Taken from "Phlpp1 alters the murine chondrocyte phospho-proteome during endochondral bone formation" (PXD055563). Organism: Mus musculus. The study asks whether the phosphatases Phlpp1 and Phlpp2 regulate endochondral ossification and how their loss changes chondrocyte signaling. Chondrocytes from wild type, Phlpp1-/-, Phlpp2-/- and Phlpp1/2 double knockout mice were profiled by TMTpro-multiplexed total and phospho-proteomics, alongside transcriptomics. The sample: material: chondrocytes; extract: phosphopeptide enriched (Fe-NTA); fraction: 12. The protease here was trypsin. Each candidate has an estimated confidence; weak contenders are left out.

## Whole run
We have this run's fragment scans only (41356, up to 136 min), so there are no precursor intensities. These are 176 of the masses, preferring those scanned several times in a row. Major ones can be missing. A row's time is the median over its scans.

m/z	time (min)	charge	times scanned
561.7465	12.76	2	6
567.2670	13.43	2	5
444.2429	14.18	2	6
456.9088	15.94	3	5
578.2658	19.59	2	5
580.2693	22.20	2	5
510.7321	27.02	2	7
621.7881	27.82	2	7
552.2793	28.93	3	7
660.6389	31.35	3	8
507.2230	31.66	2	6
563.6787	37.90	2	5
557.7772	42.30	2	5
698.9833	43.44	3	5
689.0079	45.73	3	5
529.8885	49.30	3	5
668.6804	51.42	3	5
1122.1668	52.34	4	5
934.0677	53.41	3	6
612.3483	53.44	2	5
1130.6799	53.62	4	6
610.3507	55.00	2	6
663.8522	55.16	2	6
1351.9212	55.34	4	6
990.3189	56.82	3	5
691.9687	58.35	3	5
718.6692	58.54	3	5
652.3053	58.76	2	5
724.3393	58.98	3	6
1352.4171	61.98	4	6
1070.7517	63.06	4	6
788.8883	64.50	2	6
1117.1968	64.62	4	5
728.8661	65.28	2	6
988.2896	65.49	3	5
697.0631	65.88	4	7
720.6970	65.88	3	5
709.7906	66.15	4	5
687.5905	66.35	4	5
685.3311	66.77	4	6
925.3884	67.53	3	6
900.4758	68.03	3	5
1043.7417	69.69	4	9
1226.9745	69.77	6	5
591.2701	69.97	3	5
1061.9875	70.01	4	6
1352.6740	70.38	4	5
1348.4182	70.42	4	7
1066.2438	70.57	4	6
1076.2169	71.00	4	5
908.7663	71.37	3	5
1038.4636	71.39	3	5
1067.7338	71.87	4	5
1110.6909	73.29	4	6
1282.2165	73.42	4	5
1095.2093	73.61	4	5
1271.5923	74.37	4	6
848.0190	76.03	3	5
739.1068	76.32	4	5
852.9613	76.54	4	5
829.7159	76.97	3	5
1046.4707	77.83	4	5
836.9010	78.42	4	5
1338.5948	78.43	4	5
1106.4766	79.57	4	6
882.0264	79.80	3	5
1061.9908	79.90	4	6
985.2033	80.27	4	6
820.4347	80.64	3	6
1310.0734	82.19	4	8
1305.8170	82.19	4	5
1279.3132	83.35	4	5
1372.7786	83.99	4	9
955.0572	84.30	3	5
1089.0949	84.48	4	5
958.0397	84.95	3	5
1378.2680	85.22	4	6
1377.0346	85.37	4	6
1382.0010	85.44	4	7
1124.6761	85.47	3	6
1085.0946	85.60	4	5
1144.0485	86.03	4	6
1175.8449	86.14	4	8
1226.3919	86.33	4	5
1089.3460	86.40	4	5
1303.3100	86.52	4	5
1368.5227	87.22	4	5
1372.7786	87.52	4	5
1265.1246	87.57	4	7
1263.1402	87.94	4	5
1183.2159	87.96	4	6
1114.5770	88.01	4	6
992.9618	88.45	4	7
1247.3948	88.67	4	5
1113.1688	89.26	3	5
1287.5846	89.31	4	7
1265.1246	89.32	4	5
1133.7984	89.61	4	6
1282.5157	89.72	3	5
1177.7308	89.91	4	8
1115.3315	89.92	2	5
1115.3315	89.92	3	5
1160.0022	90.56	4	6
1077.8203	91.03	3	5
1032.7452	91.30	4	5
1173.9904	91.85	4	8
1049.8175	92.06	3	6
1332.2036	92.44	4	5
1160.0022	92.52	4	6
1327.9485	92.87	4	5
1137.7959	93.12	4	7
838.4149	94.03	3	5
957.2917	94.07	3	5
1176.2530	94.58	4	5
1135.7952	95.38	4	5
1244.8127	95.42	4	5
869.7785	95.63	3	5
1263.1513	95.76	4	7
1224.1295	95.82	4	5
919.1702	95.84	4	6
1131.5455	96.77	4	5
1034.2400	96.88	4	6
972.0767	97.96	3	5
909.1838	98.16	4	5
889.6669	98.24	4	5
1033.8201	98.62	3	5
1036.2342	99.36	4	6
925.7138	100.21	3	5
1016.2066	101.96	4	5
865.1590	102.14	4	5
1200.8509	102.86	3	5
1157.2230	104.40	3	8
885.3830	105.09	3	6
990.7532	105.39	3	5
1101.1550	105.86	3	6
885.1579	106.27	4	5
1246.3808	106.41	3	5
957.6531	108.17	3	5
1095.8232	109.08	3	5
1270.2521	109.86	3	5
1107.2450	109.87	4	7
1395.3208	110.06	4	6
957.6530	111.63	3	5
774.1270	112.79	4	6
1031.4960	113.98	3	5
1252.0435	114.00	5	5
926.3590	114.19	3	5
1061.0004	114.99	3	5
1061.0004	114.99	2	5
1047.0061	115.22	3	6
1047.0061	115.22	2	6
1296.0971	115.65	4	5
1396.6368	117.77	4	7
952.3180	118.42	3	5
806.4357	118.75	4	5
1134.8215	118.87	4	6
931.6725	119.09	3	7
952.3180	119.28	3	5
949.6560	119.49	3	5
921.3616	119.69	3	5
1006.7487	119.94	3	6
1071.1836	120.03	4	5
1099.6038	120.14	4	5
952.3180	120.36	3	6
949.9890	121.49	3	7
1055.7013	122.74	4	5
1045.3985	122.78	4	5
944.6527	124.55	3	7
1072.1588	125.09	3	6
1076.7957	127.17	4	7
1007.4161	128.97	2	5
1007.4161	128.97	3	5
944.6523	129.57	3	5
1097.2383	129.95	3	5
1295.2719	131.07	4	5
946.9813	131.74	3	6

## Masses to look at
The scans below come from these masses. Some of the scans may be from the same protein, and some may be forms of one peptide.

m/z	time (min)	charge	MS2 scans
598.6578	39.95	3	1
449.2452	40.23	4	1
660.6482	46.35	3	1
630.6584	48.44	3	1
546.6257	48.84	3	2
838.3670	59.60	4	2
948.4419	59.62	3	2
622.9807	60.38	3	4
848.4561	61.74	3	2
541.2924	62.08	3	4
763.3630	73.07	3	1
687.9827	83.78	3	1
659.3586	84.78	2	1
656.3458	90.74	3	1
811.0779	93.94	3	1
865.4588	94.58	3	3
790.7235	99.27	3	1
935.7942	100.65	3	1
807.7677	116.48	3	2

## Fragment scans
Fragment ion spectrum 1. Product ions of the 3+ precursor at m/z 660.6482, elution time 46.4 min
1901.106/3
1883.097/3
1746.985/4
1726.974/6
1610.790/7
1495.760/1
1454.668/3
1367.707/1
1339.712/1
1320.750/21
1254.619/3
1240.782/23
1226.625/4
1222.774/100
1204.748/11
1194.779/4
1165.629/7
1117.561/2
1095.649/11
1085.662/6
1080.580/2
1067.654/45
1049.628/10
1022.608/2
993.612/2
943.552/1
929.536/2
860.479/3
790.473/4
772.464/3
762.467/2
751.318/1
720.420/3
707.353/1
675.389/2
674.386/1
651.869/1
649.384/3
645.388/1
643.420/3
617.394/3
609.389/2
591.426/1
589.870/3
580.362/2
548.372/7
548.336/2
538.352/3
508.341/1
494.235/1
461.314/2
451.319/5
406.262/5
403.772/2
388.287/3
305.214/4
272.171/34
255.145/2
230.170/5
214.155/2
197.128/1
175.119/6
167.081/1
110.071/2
Peak identities: 175.12 y1, 272.17 y2, 548.34 b3, 649.38 b4, 720.42 b5, 255.15 y2-NH3, 860.48 b7-H3PO4, 1117.56 b9-H3PO4, 1254.62 b10-H3PO4, 1367.71 b11-H3PO4, 1495.76 b12-H3PO4, 1610.79 b13-H3PO4, 110.07 Imm-H, 305.21 intact tag
First choice: [+304.2071]-ATATAAS[+79.9663]PC[+57.0215]HLQDPR (very high, 98%)
Protein: Putative Polycomb group protein ASXL2 (Asxl2, Q8BZ32)

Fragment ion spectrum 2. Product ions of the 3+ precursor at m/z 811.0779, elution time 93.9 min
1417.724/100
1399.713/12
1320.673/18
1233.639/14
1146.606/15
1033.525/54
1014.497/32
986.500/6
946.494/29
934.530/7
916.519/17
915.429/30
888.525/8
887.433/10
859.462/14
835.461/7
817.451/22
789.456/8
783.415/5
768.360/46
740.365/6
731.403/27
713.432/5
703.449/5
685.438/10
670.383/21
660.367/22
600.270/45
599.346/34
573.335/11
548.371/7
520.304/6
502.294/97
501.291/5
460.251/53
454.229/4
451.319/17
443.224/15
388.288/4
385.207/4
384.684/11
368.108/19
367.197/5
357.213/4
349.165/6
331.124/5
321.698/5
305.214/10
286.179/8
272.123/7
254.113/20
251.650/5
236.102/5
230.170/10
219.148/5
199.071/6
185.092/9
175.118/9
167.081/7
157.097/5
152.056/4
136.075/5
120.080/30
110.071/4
Peak identities: 175.12 y1, 460.25 y4, 573.34 y5, 660.37 y6, 731.40 y7, 859.46 y8, 946.49 y9, 1033.53 y10, 1146.61 y11, 1233.64 y12, 1320.67 y13, 1417.72 y14, 600.27 b3, 768.36 b5, 915.43 b6, 1014.50 b7, 443.22 y4-NH3, 1399.71 y14-H2O, 986.50 y20-H3PO4++, 502.29 b3-H3PO4, 599.35 b4-H3PO4, 670.38 b5-H3PO4, 817.45 b6-H3PO4, 916.52 b7-H3PO4, 740.37 a5, 887.43 a6, 157.10 int PS-CO, 167.08 int PS-H2O, 185.09 int PS, 254.11 int PSS-H2O, 272.12 int PSS, 385.21 int PSSL, 120.08 Imm-F, 305.21 intact tag
First choice: [+304.2071]-GGT[+79.9663]PAFVPSSLSSQASLPTSR (very high, 99%)
Protein: PDZ and LIM domain protein 2 (Pdlim2, Q8R1G6)

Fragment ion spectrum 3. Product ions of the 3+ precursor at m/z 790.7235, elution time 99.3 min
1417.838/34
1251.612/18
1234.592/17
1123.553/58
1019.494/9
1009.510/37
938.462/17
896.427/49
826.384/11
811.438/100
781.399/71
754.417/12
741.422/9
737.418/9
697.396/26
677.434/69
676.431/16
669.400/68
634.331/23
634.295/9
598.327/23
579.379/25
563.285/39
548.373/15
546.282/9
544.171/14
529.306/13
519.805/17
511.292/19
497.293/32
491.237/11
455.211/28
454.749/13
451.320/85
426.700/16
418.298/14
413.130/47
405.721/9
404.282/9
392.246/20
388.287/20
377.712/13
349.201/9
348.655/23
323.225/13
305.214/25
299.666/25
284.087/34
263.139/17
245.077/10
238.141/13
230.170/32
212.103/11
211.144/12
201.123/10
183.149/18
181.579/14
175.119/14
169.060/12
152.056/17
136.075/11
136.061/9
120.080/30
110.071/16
Peak identities: 263.14 y2, 634.33 y5, 781.40 y6, 896.43 y7, 1009.51 y8, 1123.55 y9, 1251.61 y10, 392.25 b1, 529.31 b2, 348.66 b3++, 426.70 b5++, 455.21 b6++, 1234.59 y10-NH3, 511.29 b2-H2O, 598.33 b3-H3PO4, 299.67 b3-H3PO4++, 697.40 b4-H3PO4, 349.20 b4-H3PO4++, 754.42 b5-H3PO4, 377.71 b5-H3PO4++, 811.44 b6-H3PO4, 454.75 b7-H3PO4++, 183.15 int PL-CO, 211.14 int PL, 212.10 int GGP, 110.07 Imm-H, 120.08 Imm-F, 305.21 intact tag
First choice: [+304.2071]-SHS[+79.9663]VGGPLQNIDFSQRPF (very high, 98%)
Protein: DENN domain-containing protein 4C (Dennd4c, A6H8H2)

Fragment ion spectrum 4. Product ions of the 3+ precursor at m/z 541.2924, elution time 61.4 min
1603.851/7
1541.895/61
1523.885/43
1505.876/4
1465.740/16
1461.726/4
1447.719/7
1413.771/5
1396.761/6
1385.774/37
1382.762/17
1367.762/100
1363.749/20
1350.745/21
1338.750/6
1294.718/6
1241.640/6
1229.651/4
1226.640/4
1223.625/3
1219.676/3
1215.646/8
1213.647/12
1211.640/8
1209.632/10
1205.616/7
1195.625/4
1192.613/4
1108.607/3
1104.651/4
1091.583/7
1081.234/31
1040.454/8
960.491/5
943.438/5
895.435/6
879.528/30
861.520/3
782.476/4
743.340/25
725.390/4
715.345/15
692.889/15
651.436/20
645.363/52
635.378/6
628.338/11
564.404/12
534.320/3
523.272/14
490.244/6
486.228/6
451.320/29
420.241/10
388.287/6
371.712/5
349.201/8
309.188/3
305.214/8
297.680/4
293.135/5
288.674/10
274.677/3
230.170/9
Peak identities: 451.32 y1, 564.40 y2, 651.44 y3, 782.48 y4, 879.53 y5, 420.24 b1, 288.67 b2++, 743.34 b3, 861.52 y5-H2O, 1104.65 y7-H3PO4, 645.36 b3-H3PO4, 371.71 b4-H3PO4++, 960.49 b6-H3PO4, 1040.45 b6-H2O, 715.35 a3, 305.21 intact tag
First choice: [+304.2071]-DRS[+79.9663]PMSLK[+304.2071] (very high, 99%)
Protein: G2 and S phase-expressed protein 1 (Gtse1, Q8R080)

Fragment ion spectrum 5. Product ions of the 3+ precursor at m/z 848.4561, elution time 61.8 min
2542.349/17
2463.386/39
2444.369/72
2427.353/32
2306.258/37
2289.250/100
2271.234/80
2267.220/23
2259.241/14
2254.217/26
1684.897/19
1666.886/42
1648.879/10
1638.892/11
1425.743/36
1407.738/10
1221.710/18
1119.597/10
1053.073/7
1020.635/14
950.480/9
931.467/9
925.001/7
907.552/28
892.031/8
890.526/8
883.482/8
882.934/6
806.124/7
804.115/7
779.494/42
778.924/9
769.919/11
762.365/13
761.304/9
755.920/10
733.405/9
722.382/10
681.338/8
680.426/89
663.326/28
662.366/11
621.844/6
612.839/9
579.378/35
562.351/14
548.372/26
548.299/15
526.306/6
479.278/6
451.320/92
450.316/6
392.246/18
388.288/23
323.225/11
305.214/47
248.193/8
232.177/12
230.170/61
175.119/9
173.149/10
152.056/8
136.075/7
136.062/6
Peak identities: 451.32 y1, 579.38 y2, 680.43 y3, 779.49 y4, 907.55 y5, 1020.64 y6, 1221.71 y8, 892.03 y10++, 392.25 b1, 479.28 b2, 761.30 b4, 762.37 b8++, 882.93 b10++, 562.35 y2-NH3, 890.53 y5-NH3, 548.30 b3-H3PO4, 663.33 b4-H3PO4, 612.84 b6-H3PO4++, 1425.74 b8-H3PO4, 769.92 b9-H3PO4++, 1666.89 b10-H3PO4, 883.48 b11-H3PO4++, 305.21 intact tag
First choice: [+304.2071]-SSS[+79.9663]DK[+304.2071]ESNLQVTQK[+304.2071] (high, 90%) or [+304.2071]-SS[+79.9663]SDK[+304.2071]ESNLQVTQK[+304.2071] (very low, 5%)
Protein: Bromodomain and WD repeat-containing protein 1 (Brwd1, Q921C3)

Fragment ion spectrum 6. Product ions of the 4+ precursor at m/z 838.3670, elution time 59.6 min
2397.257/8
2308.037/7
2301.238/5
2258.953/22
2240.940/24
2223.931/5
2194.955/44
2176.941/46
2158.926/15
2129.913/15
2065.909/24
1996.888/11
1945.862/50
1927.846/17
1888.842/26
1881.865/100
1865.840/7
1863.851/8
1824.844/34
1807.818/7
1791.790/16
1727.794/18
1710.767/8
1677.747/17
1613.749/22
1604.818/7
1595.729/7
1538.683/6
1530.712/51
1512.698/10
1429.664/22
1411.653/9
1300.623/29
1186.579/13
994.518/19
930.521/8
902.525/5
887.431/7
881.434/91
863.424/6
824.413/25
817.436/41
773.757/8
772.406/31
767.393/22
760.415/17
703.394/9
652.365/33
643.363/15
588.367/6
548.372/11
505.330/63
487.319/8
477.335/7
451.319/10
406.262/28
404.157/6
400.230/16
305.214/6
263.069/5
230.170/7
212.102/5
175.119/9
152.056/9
Peak identities: 175.12 y1, 400.23 y3, 643.36 y5, 772.41 y6, 887.43 y7, 1186.58 y10, 1300.62 y11, 1429.66 y12, 1530.71 y13, 1677.75 y14, 1791.79 y15, 1888.84 y16, 1945.86 y17, 406.26 b1, 505.33 b2, 652.37 b3, 767.39 b4, 824.41 b5, 881.43 b6, 994.52 b7, 1411.65 y12-H2O, 1512.70 y13-H2O, 1613.75 y14-CH4SO, 1727.79 y15-CH4SO, 1824.84 y16-CH4SO, 1881.87 y17-CH4SO, 1927.85 y17-H2O, 1996.89 y18-CH4SO, 2129.91 y19-H3PO4, 2258.95 y20-H3PO4, 487.32 b2-H2O, 588.37 b3-CH4SO, 703.39 b4-CH4SO, 760.42 b5-CH4SO, 817.44 b6-CH4SO, 863.42 b6-H2O, 930.52 b7-CH4SO, 477.34 a2, 212.10 int PN, 263.07 int M[+15.9949]D, 305.21 intact tag
First choice: [+304.2071]-TVM[+15.9949]DGGLES[+79.9663]DGPNM[+15.9949]TENGLEDESRPQR (high, 85%) or [+304.2071]-TVM[+15.9949]DGGLESDGPNM[+15.9949]T[+79.9663]ENGLEDESRPQR (very low, 10%)
Protein: FMR1 autosomal homolog 2 (Fxr2, A0A991EKZ2)

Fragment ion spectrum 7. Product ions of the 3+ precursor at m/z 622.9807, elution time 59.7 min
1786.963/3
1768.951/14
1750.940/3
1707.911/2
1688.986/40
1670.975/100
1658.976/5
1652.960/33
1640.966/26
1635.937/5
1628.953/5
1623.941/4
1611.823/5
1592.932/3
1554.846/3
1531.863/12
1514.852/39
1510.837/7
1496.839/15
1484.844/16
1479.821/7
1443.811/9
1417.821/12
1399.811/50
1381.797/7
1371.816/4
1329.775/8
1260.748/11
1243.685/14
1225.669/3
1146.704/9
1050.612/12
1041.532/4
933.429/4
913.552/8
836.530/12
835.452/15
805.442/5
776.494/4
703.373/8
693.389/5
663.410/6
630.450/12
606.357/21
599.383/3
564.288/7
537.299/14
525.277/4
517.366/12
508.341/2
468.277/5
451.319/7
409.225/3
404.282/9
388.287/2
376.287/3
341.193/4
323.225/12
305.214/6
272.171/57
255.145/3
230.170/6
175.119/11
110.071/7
Peak identities: 175.12 y1, 272.17 y2, 933.43 y8, 404.28 b1, 517.37 b2, 630.45 b3, 255.15 y2-NH3, 341.19 y3-H3PO4, 525.28 y5-H3PO4, 835.45 y8-H3PO4, 836.53 b5-H3PO4, 1146.70 b8-H3PO4, 376.29 a1, 110.07 Imm-H, 305.21 intact tag
First choice: [+304.2071]-VLLHS[+79.9663]PGRPSS[+79.9663]PR (very high, 98%)
Protein: PDZ and LIM domain protein 2 (Pdlim2, Q8R1G6)

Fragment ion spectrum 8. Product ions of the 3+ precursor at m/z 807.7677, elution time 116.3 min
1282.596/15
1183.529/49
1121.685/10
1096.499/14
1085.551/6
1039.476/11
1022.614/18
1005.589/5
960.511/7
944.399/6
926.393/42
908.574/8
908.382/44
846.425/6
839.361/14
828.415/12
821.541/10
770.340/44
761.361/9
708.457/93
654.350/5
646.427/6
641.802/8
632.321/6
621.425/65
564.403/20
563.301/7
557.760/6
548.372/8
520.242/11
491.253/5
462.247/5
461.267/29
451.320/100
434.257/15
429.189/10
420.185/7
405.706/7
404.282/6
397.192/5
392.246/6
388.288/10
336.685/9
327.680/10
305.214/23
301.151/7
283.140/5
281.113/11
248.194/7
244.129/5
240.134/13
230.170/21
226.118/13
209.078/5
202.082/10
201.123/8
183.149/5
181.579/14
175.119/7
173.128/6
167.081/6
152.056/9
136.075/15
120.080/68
Peak identities: 451.32 y1, 564.40 y2, 621.43 y3, 708.46 y4, 821.54 y5, 908.57 y6, 1022.61 y7, 1121.69 y8, 392.25 b1, 770.34 b4, 944.40 b6, 1005.59 y7-NH3, 461.27 b2-H3PO4, 839.36 b5-H2O, 846.43 b6-H3PO4, 926.39 b6-H2O, 1039.48 b7-H2O, 1096.50 b8-H2O, 1183.53 b9-H2O, 1282.60 b10-H2O, 173.13 int SL-CO, 201.12 int SL, 202.08 int NS, 226.12 int GSV-H2O, 244.13 int GSV, 283.14 int VNS-H2O, 301.15 int VNS, 305.21 intact tag
First choice: [+304.2071]-SS[+79.9663]PNSSLGSVVNSLSGLK[+304.2071] (very high, 99%)
Protein: DENN domain-containing protein 4C (Dennd4c, A6H8H2)

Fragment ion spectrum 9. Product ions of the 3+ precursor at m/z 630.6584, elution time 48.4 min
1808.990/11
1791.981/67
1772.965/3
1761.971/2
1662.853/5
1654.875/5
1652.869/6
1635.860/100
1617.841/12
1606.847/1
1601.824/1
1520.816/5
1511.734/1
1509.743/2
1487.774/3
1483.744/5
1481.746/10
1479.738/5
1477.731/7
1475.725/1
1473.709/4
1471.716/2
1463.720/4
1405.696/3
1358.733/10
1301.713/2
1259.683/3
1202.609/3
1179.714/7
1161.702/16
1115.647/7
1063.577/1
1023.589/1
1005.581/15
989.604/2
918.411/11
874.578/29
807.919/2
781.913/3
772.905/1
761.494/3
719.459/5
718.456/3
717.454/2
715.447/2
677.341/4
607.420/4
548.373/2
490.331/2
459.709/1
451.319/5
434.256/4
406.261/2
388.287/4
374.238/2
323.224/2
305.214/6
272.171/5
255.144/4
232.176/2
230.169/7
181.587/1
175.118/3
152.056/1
Peak identities: 175.12 y1, 272.17 y2, 761.49 y4, 874.58 y5, 989.60 y6, 434.26 b1, 677.34 b4, 255.14 y2-NH3, 1115.65 y8-H3PO4, 1301.71 y10-H3PO4, 1358.73 y11-H3PO4, 918.41 b7-H3PO4, 1520.82 b10-H3PO4, 406.26 a1, 305.21 intact tag
First choice: [+304.2071]-EGGEGS[+79.9663]DLGK[+304.2071]PR (very high, 99%)
Protein: Centrosomal protein of 131 kDa (Cep131, Q62036)

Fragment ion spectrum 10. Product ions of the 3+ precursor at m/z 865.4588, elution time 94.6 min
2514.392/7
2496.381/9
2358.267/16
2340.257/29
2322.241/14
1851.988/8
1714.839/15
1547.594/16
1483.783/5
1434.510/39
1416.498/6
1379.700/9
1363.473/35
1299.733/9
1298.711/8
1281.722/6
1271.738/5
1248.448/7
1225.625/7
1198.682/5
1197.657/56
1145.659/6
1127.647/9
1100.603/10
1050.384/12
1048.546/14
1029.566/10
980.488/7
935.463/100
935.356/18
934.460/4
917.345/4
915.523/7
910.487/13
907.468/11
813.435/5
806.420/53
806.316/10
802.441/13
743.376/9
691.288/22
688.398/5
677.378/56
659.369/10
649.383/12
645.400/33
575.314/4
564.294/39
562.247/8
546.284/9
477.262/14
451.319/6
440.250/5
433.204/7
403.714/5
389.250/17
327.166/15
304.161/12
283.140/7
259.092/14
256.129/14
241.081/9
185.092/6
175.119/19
Peak identities: 175.12 y1, 389.25 y3, 575.31 y5, 688.40 y6, 802.44 y7, 915.52 y8, 1029.57 y9, 1100.60 y10, 1197.66 y11, 1298.71 y12, 1483.78 y14, 1851.99 y18, 743.38 b3, 1225.63 b8, 645.40 b3-H3PO4, 980.49 b6-H2O, 1127.65 b8-H3PO4, 1198.68 b9-H3PO4, 1299.73 b10-H3PO4, 1379.70 b10-H2O, 256.13 int PAS, 283.14 int PAN
First choice: [+304.2071]-TRT[+79.9663]PASINATPANINLADLTR (moderate, 80%) or [+304.2071]-T[+79.9663]RTPASINATPANINLADLTR (very low, 15%)
Protein: Transcription elongation factor SPT6 (Supt6h, Q62383)

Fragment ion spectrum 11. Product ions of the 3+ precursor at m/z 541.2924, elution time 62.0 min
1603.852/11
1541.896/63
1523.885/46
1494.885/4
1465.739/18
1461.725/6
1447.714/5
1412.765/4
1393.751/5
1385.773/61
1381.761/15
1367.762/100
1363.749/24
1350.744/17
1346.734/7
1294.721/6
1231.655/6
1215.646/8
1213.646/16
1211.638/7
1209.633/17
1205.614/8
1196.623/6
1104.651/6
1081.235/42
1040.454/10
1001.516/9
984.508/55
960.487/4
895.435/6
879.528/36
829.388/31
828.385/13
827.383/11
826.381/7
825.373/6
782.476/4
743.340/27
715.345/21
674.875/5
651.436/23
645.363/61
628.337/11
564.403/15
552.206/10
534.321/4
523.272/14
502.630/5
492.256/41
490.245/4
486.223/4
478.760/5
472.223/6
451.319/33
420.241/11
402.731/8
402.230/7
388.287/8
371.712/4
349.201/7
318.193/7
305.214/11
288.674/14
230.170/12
The same precursor as scan 4. Recurring here: that scan's b1, b2++, b3, y1, y2, y3, y4 and y5.
Peak identities: 451.32 y1, 564.40 y2, 651.44 y3, 782.48 y4, 879.53 y5, 420.24 b1, 288.67 b2++, 743.34 b3, 486.22 b5++, 1104.65 y7-H3PO4, 645.36 b3-H3PO4, 371.71 b4-H3PO4++, 960.49 b6-H3PO4, 1040.45 b6-H2O, 715.35 a3, 305.21 intact tag
First choice: [+304.2071]-DRS[+79.9663]PMSLK[+304.2071] (very high, 99%)
Protein: G2 and S phase-expressed protein 1 (Gtse1, Q8R080)

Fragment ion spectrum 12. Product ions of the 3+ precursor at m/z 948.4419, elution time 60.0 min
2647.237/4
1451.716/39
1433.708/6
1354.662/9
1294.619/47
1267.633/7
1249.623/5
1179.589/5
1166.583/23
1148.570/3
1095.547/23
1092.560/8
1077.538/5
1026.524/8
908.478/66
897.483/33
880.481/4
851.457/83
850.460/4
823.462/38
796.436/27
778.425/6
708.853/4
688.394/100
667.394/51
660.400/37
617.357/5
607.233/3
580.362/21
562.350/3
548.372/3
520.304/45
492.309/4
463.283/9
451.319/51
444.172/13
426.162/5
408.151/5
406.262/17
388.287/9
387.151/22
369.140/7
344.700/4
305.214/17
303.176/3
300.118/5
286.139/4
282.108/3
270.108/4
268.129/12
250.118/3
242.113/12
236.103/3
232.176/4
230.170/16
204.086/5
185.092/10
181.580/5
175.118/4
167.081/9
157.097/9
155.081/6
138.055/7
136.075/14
Peak identities: 451.32 y1, 580.36 y2, 667.39 y3, 796.44 y4, 897.48 y5, 1026.52 y6, 406.26 b1, 463.28 b2, 520.30 b3, 617.36 b4, 688.39 b5, 851.46 b6, 908.48 b7, 1092.56 b9, 1179.59 b10, 1294.62 b11, 562.35 y2-H2O, 778.43 y4-H2O, 1095.55 y7-H3PO4, 1166.58 y8-H3PO4, 1267.63 y9-H3PO4, 1354.66 y10-H3PO4, 1451.72 y11-H3PO4, 492.31 a3, 660.40 a5, 823.46 a6, 880.48 a7, 155.08 int GP, 157.10 int PS-CO, 167.08 int PS-H2O, 185.09 int PS, 242.11 int GPS, 268.13 int PST-H2O, 282.11 int SDP-H2O, 286.14 int PST, 300.12 int SDP, 387.15 int PSSD, 136.08 Imm-Y, 305.21 intact tag
First choice: [+304.2071]-TGGPAYGPSSDPSTAS[+79.9663]ETESEK[+304.2071] (very high, 99%)
Protein: FMR1 autosomal homolog 2 (Fxr2, A0A991EKZ2)

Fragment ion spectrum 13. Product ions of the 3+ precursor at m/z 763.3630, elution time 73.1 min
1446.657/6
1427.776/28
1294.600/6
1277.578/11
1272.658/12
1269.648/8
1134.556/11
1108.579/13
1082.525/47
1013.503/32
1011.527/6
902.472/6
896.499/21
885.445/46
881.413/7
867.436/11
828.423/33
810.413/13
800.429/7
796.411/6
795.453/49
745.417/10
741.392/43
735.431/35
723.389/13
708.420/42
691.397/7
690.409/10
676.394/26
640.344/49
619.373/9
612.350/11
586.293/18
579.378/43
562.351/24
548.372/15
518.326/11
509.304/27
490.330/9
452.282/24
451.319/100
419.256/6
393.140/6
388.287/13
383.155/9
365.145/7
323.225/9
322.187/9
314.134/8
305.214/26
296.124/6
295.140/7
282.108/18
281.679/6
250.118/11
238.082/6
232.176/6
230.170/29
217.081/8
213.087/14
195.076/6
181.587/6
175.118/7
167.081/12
Peak identities: 451.32 y1, 579.38 y2, 708.42 y3, 795.45 y4, 896.50 y5, 1011.53 y6, 1108.58 y7, 452.28 b1, 509.30 b2, 640.34 b3, 741.39 b4, 828.42 b5, 885.45 b6, 1013.50 b7, 562.35 y2-NH3, 281.68 y2-NH3++, 690.41 y3-H2O, 691.40 y3-NH3, 810.41 b5-H2O, 867.44 b6-H2O, 1082.53 b8-H3PO4, 1294.60 b10-H3PO4, 612.35 a3, 800.43 a5, 213.09 int PD, 217.08 int DT, 296.12 int PDT-H2O, 314.13 int PDT, 305.21 intact tag
First choice: [+304.2071]-FGMTSGQS[+79.9663]PDTSEQK[+304.2071] (very high, 99%)
Protein: AHNAK nucleoprotein 2 (Ahnak2, A0A7N9VR94)

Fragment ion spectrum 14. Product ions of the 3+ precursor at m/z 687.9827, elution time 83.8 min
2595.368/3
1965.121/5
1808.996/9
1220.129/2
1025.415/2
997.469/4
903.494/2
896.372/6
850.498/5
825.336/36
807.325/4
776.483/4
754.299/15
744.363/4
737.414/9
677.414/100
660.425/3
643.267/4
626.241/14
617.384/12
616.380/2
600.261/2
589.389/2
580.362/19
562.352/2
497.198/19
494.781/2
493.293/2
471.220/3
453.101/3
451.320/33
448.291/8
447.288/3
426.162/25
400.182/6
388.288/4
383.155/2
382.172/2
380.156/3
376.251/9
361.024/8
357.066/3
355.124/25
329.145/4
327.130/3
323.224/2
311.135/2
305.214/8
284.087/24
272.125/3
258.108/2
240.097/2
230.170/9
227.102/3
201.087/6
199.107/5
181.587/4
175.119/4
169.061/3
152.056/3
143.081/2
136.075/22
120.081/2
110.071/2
Peak identities: 451.32 y1, 580.36 y2, 677.41 y3, 776.48 y4, 453.10 b4, 562.35 y2-H2O, 169.06 b2-H3PO4, 284.09 b3-H3PO4, 355.12 b4-H3PO4, 426.16 b5-H3PO4, 497.20 b6-H3PO4, 626.24 b7-H3PO4, 754.30 b8-H3PO4, 825.34 b9-H3PO4, 896.37 b10-H3PO4, 1025.42 b11-H3PO4, 143.08 int AA, 199.11 int PE-CO, 201.09 int AE, 227.10 int PE, 240.10 int EQ-H2O, 258.11 int EQ, 272.13 int AAE, 311.14 int AEQ-H2O, 329.15 int AEQ, 400.18 int AAEQ, 136.08 Imm-Y, 305.21 intact tag
First choice: [+42.0106]-S[+79.9663]GDAAAEQAAEYVPEK[+304.2071] (very high, 99%)
Protein: Cleavage stimulation factor subunit 3 (Cstf3, Q99LI7)

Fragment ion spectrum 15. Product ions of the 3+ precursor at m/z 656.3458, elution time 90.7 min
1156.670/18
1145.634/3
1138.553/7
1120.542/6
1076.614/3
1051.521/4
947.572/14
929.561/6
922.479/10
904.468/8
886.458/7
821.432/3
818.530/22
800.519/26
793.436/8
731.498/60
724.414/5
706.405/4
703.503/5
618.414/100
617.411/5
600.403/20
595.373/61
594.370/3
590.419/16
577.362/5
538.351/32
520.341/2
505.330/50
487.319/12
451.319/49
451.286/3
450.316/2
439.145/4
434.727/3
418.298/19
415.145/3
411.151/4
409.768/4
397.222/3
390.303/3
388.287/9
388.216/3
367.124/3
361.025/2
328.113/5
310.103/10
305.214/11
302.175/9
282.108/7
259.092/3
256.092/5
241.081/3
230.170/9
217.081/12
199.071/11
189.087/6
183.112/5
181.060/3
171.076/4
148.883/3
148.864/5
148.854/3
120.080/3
Peak identities: 451.32 y1, 538.35 y2, 595.37 y3, 724.41 y4, 418.30 b1, 505.33 b2, 618.41 b3, 731.50 b4, 818.53 b5, 947.57 b6, 1076.61 b7, 520.34 y2-H2O, 577.36 y3-H2O, 706.41 y4-H2O, 793.44 y5-H3PO4, 397.22 y5-H3PO4++, 922.48 y6-H3PO4, 1051.52 y7-H3PO4, 1138.55 y8-H3PO4, 487.32 b2-H2O, 600.40 b3-H2O, 800.52 b5-H2O, 929.56 b6-H2O, 1145.63 b8-H3PO4, 390.30 a1, 590.42 a3, 703.50 a4, 189.09 int SE-CO, 199.07 int SE-H2O, 217.08 int SE, 241.08 int EE-H2O, 259.09 int EE, 305.21 intact tag
First choice: [+304.2071]-LSIISEES[+79.9663]EGSK[+304.2071] (very high, 99%)
Protein: Interleukin-10 receptor subunit beta (Il10rb, Q61190)

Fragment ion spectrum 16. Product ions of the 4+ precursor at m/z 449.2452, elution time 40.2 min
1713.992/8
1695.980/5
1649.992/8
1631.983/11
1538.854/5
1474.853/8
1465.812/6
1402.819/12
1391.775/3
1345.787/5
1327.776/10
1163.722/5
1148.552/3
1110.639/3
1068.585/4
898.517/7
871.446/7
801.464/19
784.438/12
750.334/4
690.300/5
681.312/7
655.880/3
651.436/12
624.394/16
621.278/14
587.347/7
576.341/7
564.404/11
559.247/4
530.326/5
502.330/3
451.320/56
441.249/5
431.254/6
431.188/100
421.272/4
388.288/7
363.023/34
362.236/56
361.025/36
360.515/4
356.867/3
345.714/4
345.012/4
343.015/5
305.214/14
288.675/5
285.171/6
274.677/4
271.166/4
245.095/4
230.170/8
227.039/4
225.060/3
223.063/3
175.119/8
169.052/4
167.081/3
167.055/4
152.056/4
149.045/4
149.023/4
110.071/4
Compared with scan 4, this peptide measures about 172.10 Da heavier. Recurring here: that scan's y1, y2 and y3.
Peak identities: 451.32 y1, 564.40 y2, 651.44 y3, 576.34 b2, 288.68 b2++, 801.46 b4-H3PO4, 898.52 b5-H3PO4, 305.21 intact tag
First choice: [+304.2071]-RDRS[+79.9663]PM[+15.9949]SLK[+304.2071] (very high, 99%)
Protein: G2 and S phase-expressed protein 1 (Gtse1, Q8R080)

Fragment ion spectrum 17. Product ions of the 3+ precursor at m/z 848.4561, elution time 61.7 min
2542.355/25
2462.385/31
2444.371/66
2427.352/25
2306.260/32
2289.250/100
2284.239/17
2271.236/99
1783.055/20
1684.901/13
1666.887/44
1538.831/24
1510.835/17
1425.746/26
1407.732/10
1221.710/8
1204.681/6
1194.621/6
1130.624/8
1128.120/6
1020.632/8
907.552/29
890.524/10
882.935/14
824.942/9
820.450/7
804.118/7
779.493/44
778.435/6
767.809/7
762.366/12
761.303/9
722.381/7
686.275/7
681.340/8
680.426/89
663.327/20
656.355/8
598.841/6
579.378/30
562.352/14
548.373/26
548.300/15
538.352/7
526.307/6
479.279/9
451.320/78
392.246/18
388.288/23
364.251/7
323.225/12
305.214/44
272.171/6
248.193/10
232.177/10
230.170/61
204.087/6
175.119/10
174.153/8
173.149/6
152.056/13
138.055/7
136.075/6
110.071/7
Same precursor as scan 5 and at about the same time. Shared peaks include that scan's b10++, y1, y2, y3, y4, y5, y6 and y8.
Peak identities: 451.32 y1, 579.38 y2, 680.43 y3, 779.49 y4, 907.55 y5, 1020.63 y6, 1221.71 y8, 1783.06 y10, 392.25 b1, 479.28 b2, 761.30 b4, 762.37 b8++, 882.94 b10++, 562.35 y2-NH3, 890.52 y5-NH3, 1204.68 y8-NH3, 548.30 b3-H3PO4, 663.33 b4-H3PO4, 656.36 b7-H3PO4++, 1425.75 b8-H3PO4, 1538.83 b9-H3PO4, 1666.89 b10-H3PO4, 364.25 a1, 305.21 intact tag
First choice: [+304.2071]-SSS[+79.9663]DK[+304.2071]ESNLQVTQK[+304.2071] (high, 95%)
Protein: Bromodomain and WD repeat-containing protein 1 (Brwd1, Q921C3)

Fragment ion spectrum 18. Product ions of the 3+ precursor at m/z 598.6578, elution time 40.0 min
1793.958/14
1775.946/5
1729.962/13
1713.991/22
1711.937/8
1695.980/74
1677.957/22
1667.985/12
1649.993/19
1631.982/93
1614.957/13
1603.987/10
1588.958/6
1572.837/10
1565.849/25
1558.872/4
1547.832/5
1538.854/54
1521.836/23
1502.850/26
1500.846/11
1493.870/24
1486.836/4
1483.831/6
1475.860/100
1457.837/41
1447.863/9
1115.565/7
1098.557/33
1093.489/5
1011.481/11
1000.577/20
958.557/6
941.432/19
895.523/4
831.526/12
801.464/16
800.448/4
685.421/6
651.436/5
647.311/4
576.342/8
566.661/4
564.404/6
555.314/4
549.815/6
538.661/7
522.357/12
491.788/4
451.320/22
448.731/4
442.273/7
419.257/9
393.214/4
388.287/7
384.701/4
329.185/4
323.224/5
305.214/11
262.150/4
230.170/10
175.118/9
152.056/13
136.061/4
Same neutral mass as scan 16, in a different charge state and at about the same time. Recurring here: scan 16's b2, y1, y2 and y3.
Peak identities: 451.32 y1, 564.40 y2, 651.44 y3, 895.52 y5, 576.34 b2, 831.53 y5-CH4SO, 801.46 b4-H3PO4, 1793.96 precursor, 305.21 intact tag
First choice: [+304.2071]-RDRS[+79.9663]PM[+15.9949]SLK[+304.2071] (high, 90%)
Protein: G2 and S phase-expressed protein 1 (Gtse1, Q8R080)

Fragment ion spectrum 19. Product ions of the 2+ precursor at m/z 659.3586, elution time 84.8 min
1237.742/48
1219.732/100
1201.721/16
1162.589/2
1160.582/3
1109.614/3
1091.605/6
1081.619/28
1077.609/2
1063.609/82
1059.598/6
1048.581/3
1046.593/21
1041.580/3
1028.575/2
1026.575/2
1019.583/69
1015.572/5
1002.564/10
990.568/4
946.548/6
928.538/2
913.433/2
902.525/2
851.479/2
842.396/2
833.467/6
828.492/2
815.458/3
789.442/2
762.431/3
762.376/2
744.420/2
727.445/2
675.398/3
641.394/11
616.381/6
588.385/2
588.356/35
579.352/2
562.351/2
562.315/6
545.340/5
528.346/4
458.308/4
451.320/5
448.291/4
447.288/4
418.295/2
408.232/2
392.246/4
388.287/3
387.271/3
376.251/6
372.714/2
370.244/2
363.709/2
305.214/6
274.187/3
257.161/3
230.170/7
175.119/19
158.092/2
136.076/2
Peak identities: 175.12 y1, 274.19 y2, 387.27 y3, 458.31 y4, 545.34 y5, 392.25 b1, 158.09 y1-NH3, 257.16 y2-NH3, 370.24 y3-NH3, 641.39 y6-NH3, 727.45 y7-H3PO4, 828.49 y8-H3PO4, 562.32 b3-H3PO4, 675.40 b4-H3PO4, 762.43 b5-H3PO4, 842.40 b5-H2O, 833.47 b6-H3PO4, 913.43 b6-H2O, 946.55 b7-H3PO4, 305.21 intact tag
First choice: [+304.2071]-STS[+79.9663]LSALVR (moderate, 70%) or [+304.2071]-ST[+79.9663]SLSALVR (very low, 20%)
Protein: DENN domain-containing protein 4C (Dennd4c, A6H8H2)

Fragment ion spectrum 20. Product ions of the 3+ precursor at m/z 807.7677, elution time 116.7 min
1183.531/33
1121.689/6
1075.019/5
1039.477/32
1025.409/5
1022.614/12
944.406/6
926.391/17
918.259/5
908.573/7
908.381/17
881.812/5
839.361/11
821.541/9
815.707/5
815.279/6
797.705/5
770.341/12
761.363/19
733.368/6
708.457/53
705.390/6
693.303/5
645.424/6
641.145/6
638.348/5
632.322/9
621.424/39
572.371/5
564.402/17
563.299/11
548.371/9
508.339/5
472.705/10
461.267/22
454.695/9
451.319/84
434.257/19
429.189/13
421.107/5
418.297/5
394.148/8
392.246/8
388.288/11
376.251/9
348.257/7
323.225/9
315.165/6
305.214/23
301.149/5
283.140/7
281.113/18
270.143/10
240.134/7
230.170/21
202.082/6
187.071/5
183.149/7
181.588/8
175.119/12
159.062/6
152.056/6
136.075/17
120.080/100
The same precursor as scan 8 and at about the same time. Recurring here: that scan's y1, y2, y3, y4, y5, y6, y7 and y8.
Peak identities: 451.32 y1, 564.40 y2, 621.42 y3, 708.46 y4, 821.54 y5, 908.57 y6, 1022.61 y7, 1121.69 y8, 392.25 b1, 770.34 b4, 944.41 b6, 461.27 b2-H3PO4, 839.36 b5-H2O, 926.39 b6-H2O, 1039.48 b7-H2O, 1183.53 b9-H2O, 202.08 int NS, 283.14 int VNS-H2O, 301.15 int VNS, 315.17 int NSL, 305.21 intact tag
First choice: [+304.2071]-SS[+79.9663]PNSSLGSVVNSLSGLK[+304.2071] (very high, 98%)
Protein: DENN domain-containing protein 4C (Dennd4c, A6H8H2)

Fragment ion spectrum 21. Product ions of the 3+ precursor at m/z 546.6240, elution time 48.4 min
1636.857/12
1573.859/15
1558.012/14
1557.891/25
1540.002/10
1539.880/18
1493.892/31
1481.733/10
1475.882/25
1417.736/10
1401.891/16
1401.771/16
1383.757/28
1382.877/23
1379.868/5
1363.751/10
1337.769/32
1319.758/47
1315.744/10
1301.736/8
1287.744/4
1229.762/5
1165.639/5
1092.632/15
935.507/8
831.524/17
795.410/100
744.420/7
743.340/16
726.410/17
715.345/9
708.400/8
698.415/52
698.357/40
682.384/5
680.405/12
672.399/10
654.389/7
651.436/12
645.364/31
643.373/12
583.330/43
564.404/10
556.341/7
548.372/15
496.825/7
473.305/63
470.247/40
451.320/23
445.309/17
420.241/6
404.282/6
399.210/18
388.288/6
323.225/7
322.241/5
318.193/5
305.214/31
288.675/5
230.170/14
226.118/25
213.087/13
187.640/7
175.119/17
Compared with scan 4, the neutral mass is about 15.99 Da heavier. Recurring here: scan 4's b1, b2++, b3, y1, y2 and y3.
Peak identities: 451.32 y1, 564.40 y2, 651.44 y3, 420.24 b1, 288.68 b2++, 743.34 b3, 831.52 y5-CH4SO, 645.36 b3-H3PO4, 715.35 a3, 305.21 intact tag
First choice: [+304.2071]-DRS[+79.9663]PM[+15.9949]SLK[+304.2071] (high, 90%)
Protein: G2 and S phase-expressed protein 1 (Gtse1, Q8R080)

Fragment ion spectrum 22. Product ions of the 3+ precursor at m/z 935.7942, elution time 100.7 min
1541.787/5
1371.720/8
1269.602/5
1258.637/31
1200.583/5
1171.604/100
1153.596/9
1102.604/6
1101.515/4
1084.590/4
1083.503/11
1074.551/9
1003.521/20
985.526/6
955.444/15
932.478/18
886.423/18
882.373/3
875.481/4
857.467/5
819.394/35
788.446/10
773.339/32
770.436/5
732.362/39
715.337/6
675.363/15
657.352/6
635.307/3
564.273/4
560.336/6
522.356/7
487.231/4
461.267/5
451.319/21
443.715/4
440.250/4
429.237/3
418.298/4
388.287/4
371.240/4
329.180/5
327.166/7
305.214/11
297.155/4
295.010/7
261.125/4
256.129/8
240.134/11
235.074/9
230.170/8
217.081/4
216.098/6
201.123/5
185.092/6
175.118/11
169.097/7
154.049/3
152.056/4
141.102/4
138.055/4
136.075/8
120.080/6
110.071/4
Peak identities: 175.12 y1, 564.27 y5, 635.31 y6, 732.36 y7, 819.39 y8, 932.48 y9, 1003.52 y10, 1074.55 y11, 1171.60 y12, 1258.64 y13, 1371.72 y14, 773.34 b4, 886.42 b5, 1101.52 b7, 1200.58 b8, 715.34 y7-NH3, 1153.60 y12-H2O, 1541.79 y16-CH4SO, 461.27 b2-H3PO4, 560.34 b3-H3PO4, 675.36 b4-H3PO4, 788.45 b5-H3PO4, 875.48 b6-H3PO4, 955.44 b6-H2O, 1083.50 b7-H2O, 1102.60 b8-H3PO4, 1269.60 b9-H2O, 141.10 int PA-CO, 169.10 int PA, 185.09 int SP, 201.12 int LS, 216.10 int SQ, 235.07 int SM[+15.9949], 240.13 int PAA, 256.13 int SPA, 261.13 int M[+15.9949]L, 327.17 int SPAA, 329.18 int LSQ, 440.25 int PAALS, 305.21 intact tag
First choice: [+304.2071]-SS[+79.9663]VDLSQVSM[+15.9949]LSPAALSPASSSQR (moderate, 65%) or [+304.2071]-S[+79.9663]SVDLSQVSM[+15.9949]LSPAALSPASSSQR (very low, 30%)
Protein: Transcription factor SPT20 homolog (Supt20h, Q7TT00)

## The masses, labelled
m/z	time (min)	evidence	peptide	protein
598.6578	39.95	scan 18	[+304.2071]-RDRS[+79.9663]PM[+15.9949]SLK[+304.2071]	Gtse1
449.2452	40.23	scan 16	[+304.2071]-RDRS[+79.9663]PM[+15.9949]SLK[+304.2071]	Gtse1
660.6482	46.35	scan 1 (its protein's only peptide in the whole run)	[+304.2071]-ATATAAS[+79.9663]PC[+57.0215]HLQDPR	Asxl2 (rests on one peptide)
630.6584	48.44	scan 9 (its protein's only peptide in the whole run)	[+304.2071]-EGGEGS[+79.9663]DLGK[+304.2071]PR	Cep131 (rests on one peptide)
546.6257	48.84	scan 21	[+304.2071]-DRS[+79.9663]PM[+15.9949]SLK[+304.2071]	Gtse1
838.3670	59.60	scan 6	[+304.2071]-TVM[+15.9949]DGGLES[+79.9663]DGPNM[+15.9949]TENGLEDESRPQR (site uncertain)	Fxr2
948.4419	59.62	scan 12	[+304.2071]-TGGPAYGPSSDPSTAS[+79.9663]ETESEK[+304.2071]	Fxr2
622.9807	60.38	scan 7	[+304.2071]-VLLHS[+79.9663]PGRPSS[+79.9663]PR	Pdlim2
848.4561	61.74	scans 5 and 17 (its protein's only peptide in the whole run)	[+304.2071]-SSS[+79.9663]DK[+304.2071]ESNLQVTQK[+304.2071]	Brwd1 (rests on one peptide)
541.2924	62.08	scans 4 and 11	[+304.2071]-DRS[+79.9663]PMSLK[+304.2071]	Gtse1
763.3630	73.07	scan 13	[+304.2071]-FGMTSGQS[+79.9663]PDTSEQK[+304.2071]	Ahnak2
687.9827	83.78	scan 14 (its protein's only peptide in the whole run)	[+42.0106]-S[+79.9663]GDAAAEQAAEYVPEK[+304.2071]	Cstf3 (rests on one peptide)
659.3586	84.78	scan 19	[+304.2071]-STS[+79.9663]LSALVR (site uncertain)	Dennd4c
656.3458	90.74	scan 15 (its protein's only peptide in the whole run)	[+304.2071]-LSIISEES[+79.9663]EGSK[+304.2071]	Il10rb (rests on one peptide)
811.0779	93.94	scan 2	[+304.2071]-GGT[+79.9663]PAFVPSSLSSQASLPTSR	Pdlim2
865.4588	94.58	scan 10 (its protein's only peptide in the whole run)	[+304.2071]-TRT[+79.9663]PASINATPANINLADLTR (site uncertain)	Supt6h (rests on one peptide)
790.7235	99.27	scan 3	[+304.2071]-SHS[+79.9663]VGGPLQNIDFSQRPF	Dennd4c
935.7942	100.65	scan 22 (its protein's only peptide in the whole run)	[+304.2071]-SS[+79.9663]VDLSQVSM[+15.9949]LSPAALSPASSSQR (site uncertain)	Supt20h (rests on one peptide)
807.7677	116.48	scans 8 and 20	[+304.2071]-SS[+79.9663]PNSSLGSVVNSLSGLK[+304.2071]	Dennd4c

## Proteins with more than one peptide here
- Scans 2 and 7: 2 peptides of PDZ and LIM domain protein 2 (Pdlim2, Q8R1G6). These scans cover residues 195-207 and 252-272 of its 349 residues.
- Scans 3, 8, 19 and 20: 3 peptides of DENN domain-containing protein 4C (Dennd4c, A6H8H2). These scans cover residues 1319-1345 and 1635-1652 of its 1906 residues.
- Scans 4, 11, 16, 18 and 21: 2 peptides of G2 and S phase-expressed protein 1 (Gtse1, Q8R080). These scans cover residues 136-144 of its 741 residues.
- Scans 6 and 12: 2 peptides of FMR1 autosomal homolog 2 (Fxr2, A0A991EKZ2). These scans cover residues 515-536 and 635-661 of its 749 residues.